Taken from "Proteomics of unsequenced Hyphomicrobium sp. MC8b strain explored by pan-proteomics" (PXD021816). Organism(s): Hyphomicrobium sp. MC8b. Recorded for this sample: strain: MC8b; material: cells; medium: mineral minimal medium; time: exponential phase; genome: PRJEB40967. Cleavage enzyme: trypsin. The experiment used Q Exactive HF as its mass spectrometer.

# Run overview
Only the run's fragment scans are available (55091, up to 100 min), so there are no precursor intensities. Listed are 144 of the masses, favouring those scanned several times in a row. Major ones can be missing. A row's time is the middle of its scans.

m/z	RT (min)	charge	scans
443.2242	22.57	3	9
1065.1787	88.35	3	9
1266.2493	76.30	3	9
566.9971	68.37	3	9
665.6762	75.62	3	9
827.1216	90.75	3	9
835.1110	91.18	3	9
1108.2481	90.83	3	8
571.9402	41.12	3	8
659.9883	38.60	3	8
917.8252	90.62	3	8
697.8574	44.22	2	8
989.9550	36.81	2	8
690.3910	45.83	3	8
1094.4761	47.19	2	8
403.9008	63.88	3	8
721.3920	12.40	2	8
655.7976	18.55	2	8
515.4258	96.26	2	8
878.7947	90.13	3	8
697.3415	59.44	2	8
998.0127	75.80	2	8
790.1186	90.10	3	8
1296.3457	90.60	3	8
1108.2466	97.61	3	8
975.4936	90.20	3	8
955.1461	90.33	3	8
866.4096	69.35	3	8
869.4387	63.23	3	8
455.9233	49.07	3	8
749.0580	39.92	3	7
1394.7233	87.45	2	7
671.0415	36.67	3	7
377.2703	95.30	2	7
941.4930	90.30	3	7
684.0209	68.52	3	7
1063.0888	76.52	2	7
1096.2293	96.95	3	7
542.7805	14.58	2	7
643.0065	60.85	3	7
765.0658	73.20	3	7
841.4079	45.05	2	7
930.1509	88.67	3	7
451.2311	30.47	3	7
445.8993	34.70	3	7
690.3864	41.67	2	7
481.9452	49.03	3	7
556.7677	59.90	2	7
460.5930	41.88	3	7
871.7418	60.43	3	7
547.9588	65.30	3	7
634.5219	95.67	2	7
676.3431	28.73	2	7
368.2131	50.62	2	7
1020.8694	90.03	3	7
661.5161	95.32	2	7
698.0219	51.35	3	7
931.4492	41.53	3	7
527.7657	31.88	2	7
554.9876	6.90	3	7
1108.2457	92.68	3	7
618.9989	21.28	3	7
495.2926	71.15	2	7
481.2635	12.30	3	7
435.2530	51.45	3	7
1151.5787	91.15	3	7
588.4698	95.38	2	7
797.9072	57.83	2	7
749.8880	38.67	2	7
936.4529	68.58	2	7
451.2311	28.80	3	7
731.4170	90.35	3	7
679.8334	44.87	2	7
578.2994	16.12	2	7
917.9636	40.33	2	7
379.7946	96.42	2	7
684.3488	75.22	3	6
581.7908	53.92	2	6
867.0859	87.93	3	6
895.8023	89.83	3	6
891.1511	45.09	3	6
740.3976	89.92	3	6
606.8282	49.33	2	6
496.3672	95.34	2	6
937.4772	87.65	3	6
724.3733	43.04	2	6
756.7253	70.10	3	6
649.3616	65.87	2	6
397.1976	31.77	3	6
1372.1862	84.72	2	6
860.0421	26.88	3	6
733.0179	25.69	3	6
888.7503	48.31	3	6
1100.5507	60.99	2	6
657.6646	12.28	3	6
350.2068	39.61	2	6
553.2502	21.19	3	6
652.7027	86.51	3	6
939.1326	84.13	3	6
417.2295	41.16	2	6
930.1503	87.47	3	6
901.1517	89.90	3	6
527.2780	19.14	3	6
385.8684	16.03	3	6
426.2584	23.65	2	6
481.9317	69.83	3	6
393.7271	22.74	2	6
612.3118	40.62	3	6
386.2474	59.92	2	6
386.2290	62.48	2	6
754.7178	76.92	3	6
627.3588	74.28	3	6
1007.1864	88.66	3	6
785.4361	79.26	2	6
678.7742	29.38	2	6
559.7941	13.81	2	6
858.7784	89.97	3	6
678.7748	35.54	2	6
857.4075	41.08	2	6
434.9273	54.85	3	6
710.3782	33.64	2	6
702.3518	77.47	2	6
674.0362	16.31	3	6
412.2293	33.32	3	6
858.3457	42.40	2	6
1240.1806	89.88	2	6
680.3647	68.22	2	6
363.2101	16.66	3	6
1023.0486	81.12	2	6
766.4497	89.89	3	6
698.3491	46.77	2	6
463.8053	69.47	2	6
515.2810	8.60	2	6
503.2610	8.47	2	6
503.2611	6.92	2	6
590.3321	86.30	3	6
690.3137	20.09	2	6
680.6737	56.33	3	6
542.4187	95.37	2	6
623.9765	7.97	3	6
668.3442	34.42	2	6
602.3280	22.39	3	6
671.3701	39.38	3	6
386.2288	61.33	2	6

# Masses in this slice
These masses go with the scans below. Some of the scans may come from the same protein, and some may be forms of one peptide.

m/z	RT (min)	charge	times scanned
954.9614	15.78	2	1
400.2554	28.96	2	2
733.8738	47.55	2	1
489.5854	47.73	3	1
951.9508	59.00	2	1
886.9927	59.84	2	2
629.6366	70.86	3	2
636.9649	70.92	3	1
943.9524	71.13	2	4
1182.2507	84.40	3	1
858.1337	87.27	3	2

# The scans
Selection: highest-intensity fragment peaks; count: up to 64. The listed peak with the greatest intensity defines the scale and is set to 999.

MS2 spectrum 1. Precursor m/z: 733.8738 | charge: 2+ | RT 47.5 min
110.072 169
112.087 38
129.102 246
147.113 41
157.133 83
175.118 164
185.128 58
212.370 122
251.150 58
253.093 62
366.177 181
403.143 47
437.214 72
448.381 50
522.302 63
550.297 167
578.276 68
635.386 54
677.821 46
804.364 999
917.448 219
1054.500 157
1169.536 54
Candidate: IAIDHLPEM[+15.9949]AGQR (prob. 99%)
Annotated peaks:
110.072	imm. H
112.087	imm. R-NH3
157.133	a2
175.118	y1
185.128	b2
251.150	HL internal
253.093	DH internal
366.177	IDH internal
437.214	AIDH internal
522.302	a5
550.297	b5
804.364	y7
917.448	y8
1054.500	y9
1169.536	y10

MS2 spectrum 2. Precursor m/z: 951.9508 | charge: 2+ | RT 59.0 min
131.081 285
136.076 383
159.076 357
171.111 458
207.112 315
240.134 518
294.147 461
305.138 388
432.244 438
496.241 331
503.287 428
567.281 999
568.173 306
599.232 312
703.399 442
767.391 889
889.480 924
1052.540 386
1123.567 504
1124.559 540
Candidate: VASASDNAAYWSIATTM[+15.9949]K (prob. 90%)
From: a variant or close relative of Flagellin (HYPDE_38648, N0B704, Hyphomicrobium denitrificans)
Annotated peaks:
131.081	AS-CO internal
136.076	imm. Y
159.076	AS internal
171.111	b2
240.134	b3-H2O
294.147	y2
432.244	y4-CH4SO
496.241	y4
567.281	y5
703.399	y7-CH4SO
767.391	y7
1052.540	y9-CH4SO
1123.567	y10-CH4SO

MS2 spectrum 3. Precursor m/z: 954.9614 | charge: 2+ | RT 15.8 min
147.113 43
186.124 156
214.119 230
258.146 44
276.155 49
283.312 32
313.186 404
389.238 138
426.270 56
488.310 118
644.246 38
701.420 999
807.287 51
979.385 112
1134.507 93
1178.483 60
Candidate: unassigned

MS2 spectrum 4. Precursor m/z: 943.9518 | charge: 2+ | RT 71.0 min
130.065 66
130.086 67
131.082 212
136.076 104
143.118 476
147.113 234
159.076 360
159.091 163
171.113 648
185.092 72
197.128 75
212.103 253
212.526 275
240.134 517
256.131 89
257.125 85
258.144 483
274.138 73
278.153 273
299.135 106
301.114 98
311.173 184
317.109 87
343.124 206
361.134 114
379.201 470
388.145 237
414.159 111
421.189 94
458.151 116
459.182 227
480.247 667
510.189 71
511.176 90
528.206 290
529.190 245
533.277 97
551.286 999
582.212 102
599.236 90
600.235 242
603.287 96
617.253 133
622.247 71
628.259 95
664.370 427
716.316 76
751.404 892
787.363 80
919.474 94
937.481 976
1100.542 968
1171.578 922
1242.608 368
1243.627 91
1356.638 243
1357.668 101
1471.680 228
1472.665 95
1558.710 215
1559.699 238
Relative to scan 2, this peptide measures about 16.00 Da lighter. Shared peaks include that scan's b2. Moved by the same mass: that scan's y2 to 278.153, y4 to 480.247, y5 to 551.286, y7 to 751.404.
Candidate: VASASDNAAYWSIATTMK (prob. 99%)
From: a variant or close relative of Flagellin (HYPDE_38648, N0B704, Hyphomicrobium denitrificans)
Annotated peaks:
130.086	y1-NH3
131.082	AS-CO internal
136.076	imm. Y
143.118	a2
147.113	y1
159.076	AS internal
159.091	imm. W
171.113	b2
240.134	b3-H2O
256.131	ATT-H2O internal
257.125	NAA internal
258.144	b3
274.138	ATT internal
278.153	y2
301.114	DNA internal
311.173	b4-H2O
317.109	SDN internal
361.134	SASD internal
379.201	y3
388.145	ASDN internal
421.189	AYW internal
480.247	y4
533.277	y5-H2O
551.286	y5
628.259	b7-NH3
664.370	y6
716.316	b8
751.404	y7
787.363	b9
919.474	y8-H2O
937.481	y8
1100.542	y9
1171.578	y10
1242.608	y11
1471.680	y13
1558.710	y14

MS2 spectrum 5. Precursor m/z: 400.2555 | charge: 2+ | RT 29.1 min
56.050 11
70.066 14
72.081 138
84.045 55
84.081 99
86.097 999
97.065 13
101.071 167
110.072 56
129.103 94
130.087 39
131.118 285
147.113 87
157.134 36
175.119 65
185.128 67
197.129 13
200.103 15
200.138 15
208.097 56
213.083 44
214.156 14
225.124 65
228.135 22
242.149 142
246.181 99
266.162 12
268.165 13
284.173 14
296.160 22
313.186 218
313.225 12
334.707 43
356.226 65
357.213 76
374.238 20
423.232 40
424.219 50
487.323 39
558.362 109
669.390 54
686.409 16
Candidate: LQALQVK (prob. 99%)
From: Flagellin (HYPDE_38648, N0B704, Hyphomicrobium denitrificans)
Annotated peaks:
72.081	imm. V
84.045	imm. Q-NH3
84.081	imm. K-NH3
86.097	imm. L/I
101.071	imm. Q
129.103	y1-H2O
130.087	y1-NH3
147.113	y1
157.134	AL-CO internal
185.128	AL internal
200.103	QA internal
200.138	QV-CO internal
214.156	a2
225.124	b2-NH3
228.135	QV internal
242.149	b2
246.181	y2
296.160	b3-NH3
313.186	b3
356.226	y3-H2O
357.213	y3-NH3
374.238	y3
487.323	y4
558.362	y5
669.390	y6-NH3

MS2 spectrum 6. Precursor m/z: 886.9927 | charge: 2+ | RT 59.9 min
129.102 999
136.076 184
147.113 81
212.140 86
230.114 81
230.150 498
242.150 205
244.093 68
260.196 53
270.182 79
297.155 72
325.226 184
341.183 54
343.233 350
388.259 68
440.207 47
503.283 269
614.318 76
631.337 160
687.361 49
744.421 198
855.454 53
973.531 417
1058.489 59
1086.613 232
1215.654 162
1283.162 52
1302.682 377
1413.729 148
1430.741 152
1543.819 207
Candidate: no confident match

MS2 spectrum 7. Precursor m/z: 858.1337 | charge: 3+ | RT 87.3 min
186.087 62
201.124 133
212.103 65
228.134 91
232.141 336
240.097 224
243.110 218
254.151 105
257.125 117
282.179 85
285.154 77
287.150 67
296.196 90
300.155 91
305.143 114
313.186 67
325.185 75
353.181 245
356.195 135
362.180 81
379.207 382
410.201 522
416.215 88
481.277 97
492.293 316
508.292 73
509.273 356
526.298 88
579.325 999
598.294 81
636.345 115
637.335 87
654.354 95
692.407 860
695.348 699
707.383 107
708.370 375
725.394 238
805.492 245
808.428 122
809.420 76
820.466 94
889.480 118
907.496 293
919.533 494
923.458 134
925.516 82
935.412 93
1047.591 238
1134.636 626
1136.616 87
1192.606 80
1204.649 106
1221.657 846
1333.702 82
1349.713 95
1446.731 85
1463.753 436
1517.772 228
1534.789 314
Candidate: QQLGVQALSIANQSSQNILSLFRG (prob. 99%)
From: Flagellin (HYPDE_38648, N0B704, Hyphomicrobium denitrificans)
Annotated peaks:
186.087	AN internal
201.124	LS internal
228.134	VQ internal
232.141	y2
240.097	b2-NH3
243.110	NQ internal
257.125	b2
285.154	GVQ internal
313.186	QAL internal
353.181	b3-NH3
356.195	QNI internal
362.180	y3-NH3
379.207	y3
410.201	b4-NH3
492.293	y4
508.292	b5-H2O
509.273	b5-NH3
526.298	b5
579.325	y5
636.345	b6-H2O
637.335	b6-NH3
654.354	b6
692.407	y6
707.383	b7-H2O
708.370	b7-NH3
725.394	b7
805.492	y7
820.466	b8-H2O
907.496	b9-H2O
919.533	y8
925.516	b9
1047.591	y9
1134.636	y10
1204.649	y11-NH3
1221.657	y11
1333.702	b13-H2O
1349.713	y12
1446.731	y13-NH3
1463.753	y13
1517.772	y14-NH3
1534.789	y14

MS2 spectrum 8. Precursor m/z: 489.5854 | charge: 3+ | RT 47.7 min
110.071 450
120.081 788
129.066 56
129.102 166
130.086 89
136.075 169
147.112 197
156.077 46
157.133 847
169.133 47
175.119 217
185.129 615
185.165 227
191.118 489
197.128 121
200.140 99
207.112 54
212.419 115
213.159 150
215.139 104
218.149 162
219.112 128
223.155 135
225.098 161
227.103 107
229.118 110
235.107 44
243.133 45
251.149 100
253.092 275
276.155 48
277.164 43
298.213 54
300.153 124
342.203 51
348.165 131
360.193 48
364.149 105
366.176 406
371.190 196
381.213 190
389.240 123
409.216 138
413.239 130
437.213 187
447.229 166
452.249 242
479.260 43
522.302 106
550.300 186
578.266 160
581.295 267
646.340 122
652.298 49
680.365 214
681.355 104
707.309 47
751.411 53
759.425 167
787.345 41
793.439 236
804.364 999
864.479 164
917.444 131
Same neutral mass as scan 1, at another charge and at about the same time. Shared peaks include that scan's b2, b5, y1, y7 and y8.
Candidate: IAIDHLPEM[+15.9949]AGQR (prob. 99%)
Annotated peaks:
110.071	imm. H
157.133	a2
175.119	y1
185.129	b2
298.213	b3
300.153	AID internal
360.193	y3
366.176	IDH internal
413.239	b4
437.213	AIDH internal
479.260	IDHL internal
522.302	a5
550.300	b5
578.266	y5
707.309	y6
787.345	y7-NH3
804.364	y7
917.444	y8

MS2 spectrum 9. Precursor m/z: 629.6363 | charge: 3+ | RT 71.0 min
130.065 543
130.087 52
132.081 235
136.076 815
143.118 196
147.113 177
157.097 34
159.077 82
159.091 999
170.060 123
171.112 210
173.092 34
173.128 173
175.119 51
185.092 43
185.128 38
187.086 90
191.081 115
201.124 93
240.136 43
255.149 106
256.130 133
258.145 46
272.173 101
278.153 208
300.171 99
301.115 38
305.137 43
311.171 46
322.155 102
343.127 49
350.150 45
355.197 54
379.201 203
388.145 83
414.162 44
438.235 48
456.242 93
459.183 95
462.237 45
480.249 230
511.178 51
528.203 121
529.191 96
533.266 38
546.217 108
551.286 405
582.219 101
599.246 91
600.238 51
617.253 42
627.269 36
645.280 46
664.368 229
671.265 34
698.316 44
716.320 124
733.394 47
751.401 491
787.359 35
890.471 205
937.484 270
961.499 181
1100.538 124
Same neutral mass as scan 4, in a different charge state and at about the same time. Recurring here: that scan's y2, y3, y4, y5, y6, y7, y8 and y9.
Candidate: VASASDNAAYWSIATTMK (prob. 99%)
From: a variant or close relative of Flagellin (HYPDE_38648, N0B704, Hyphomicrobium denitrificans)
Annotated peaks:
130.087	y1-NH3
136.076	imm. Y
143.118	a2
147.113	y1
159.077	AS internal
159.091	imm. W
171.112	b2
173.092	AT internal
173.128	SI-CO internal
185.128	IA internal
201.124	SI internal
240.136	b3-H2O
258.145	b3
278.153	y2
301.115	DNA internal
311.171	b4-H2O
322.155	YW-CO internal
350.150	YW internal
379.201	y3
388.145	ASDN internal
462.237	y4-H2O
480.249	y4
551.286	y5
627.269	b7-H2O
645.280	b7
664.368	y6
698.316	b8-H2O
716.320	b8
733.394	y7-H2O
751.401	y7
787.359	b9
937.484	y8
1100.538	y9

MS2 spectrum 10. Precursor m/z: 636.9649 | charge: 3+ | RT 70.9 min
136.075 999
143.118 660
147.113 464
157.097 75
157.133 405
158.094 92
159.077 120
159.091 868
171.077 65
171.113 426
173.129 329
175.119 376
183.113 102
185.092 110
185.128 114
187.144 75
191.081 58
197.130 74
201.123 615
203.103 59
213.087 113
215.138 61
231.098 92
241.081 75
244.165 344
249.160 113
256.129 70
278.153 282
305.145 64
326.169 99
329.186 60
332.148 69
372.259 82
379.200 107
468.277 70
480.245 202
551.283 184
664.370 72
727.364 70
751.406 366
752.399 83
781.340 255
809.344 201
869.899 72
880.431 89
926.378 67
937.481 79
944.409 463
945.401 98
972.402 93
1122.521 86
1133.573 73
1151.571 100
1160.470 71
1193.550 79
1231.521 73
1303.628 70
Against scan 4, the neutral mass is about 21.98 Da heavier. Shared peaks include scan 4's y1, y2, y3, y4, y5, y6, y7 and y8. Moved by the same mass: scan 4's b9 to 809.344.
Candidate: VASASDNAAYWSIATTMK + a sodium ion in place of a proton (+21.982 Da) (site open) (prob. 90%)
From: a variant or close relative of Flagellin (HYPDE_38648, N0B704, Hyphomicrobium denitrificans)
Annotated peaks:
136.075	imm. Y
143.118	a2
147.113	y1
157.133	IA-CO internal
159.077	AS internal
159.091	imm. W
171.113	b2
173.129	SI-CO internal
183.113	SI-H2O internal
185.092	TT-H2O internal
185.128	IA internal
201.123	SI internal
203.103	TT internal
278.153	y2
329.186	b4
379.200	y3
480.245	y4
551.283	y5
664.370	y6
751.406	y7
781.340	a9
809.344	b9
869.899	y16^2+
937.481	y8
944.409	a10
972.402	b10

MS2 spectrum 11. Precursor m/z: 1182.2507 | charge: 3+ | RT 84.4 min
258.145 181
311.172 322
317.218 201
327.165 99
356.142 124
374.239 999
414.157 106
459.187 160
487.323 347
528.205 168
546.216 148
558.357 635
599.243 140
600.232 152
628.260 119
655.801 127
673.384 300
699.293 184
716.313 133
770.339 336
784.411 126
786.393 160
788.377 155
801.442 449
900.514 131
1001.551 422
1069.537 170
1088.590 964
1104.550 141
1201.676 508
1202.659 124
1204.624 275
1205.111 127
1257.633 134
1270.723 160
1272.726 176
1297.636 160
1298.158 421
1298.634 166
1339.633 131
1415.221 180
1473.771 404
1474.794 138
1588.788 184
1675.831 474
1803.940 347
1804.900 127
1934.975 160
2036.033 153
Candidate: VASASDNAAYWSIATSMRSDNAALSTVQDALGLGK at M+3 (prob. 85%); or none of these (prob. 15%)
From: Flagellin (HYPDE_38648, N0B704, Hyphomicrobium denitrificans)
Annotated peaks:
258.145	b3
311.172	b4-H2O
317.218	y3
374.239	y4
487.323	y5
558.357	y6
628.260	b7-NH3
673.384	y7
699.293	b8-NH3
716.313	b8
770.339	b9-NH3
784.411	y8-NH3
801.442	y8
900.514	y9
1001.551	y10
1088.590	y11
1201.676	y12
1272.726	y13

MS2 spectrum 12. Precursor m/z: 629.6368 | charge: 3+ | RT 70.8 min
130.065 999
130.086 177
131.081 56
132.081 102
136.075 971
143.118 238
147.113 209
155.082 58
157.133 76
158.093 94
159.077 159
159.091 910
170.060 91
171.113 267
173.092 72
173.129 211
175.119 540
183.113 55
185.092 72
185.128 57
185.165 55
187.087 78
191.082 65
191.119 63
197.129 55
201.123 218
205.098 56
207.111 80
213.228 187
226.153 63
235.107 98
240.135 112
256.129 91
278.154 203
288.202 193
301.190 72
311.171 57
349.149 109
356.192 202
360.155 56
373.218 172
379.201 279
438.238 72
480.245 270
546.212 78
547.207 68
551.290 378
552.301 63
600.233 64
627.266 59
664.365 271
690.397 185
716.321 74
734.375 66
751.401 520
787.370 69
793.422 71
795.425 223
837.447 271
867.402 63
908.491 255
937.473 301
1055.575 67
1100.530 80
Same neutral mass as scan 4, at another charge and at about the same time. Recurring here: that scan's y2, y3, y4, y5, y6, y7, y8 and y9.
Candidate: VASASDNAAYWSIATTMK (prob. 99%)
From: a variant or close relative of Flagellin (HYPDE_38648, N0B704, Hyphomicrobium denitrificans)
Annotated peaks:
130.086	y1-NH3
131.081	AS-CO internal
136.075	imm. Y
143.118	a2
147.113	y1
155.082	AT-H2O internal
157.133	IA-CO internal
159.077	AS internal
159.091	imm. W
171.113	b2
173.092	AT internal
173.129	SI-CO internal
183.113	SI-H2O internal
185.128	IA internal
201.123	SI internal
207.111	AY-CO internal
235.107	AY internal
240.135	b3-H2O
278.154	y2
311.171	b4-H2O
379.201	y3
480.245	y4
551.290	y5
627.266	b7-H2O
664.365	y6
716.321	b8
734.375	y7-NH3
751.401	y7
787.370	b9
937.473	y8
1100.530	y9

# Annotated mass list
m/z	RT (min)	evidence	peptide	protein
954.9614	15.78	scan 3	not assigned	-
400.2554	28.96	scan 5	LQALQVK	Flagellin (N0B704)
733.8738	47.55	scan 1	IAIDHLPEM[+15.9949]AGQR	-
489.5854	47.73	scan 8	IAIDHLPEM[+15.9949]AGQR	-
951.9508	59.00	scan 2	VASASDNAAYWSIATTM[+15.9949]K	a variant or close relative of Flagellin (N0B704)
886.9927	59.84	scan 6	not assigned	-
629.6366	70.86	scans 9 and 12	VASASDNAAYWSIATTMK	a variant or close relative of Flagellin (N0B704)
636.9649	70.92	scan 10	VASASDNAAYWSIATTMK with a sodium ion in place of a proton (+21.982 Da); the site is not settled	a variant or close relative of Flagellin (N0B704)
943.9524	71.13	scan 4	VASASDNAAYWSIATTMK	a variant or close relative of Flagellin (N0B704)
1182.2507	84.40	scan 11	VASASDNAAYWSIATSMRSDNAALSTVQDALGLGK at M+3	Flagellin (N0B704)
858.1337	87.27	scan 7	QQLGVQALSIANQSSQNILSLFRG	Flagellin (N0B704)

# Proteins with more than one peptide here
- Scans 2, 4, 5, 7, 9, 10, 11 and 12: 4 peptides of Flagellin (HYPDE_38648, N0B704, Hyphomicrobium denitrificans) or of its close relatives.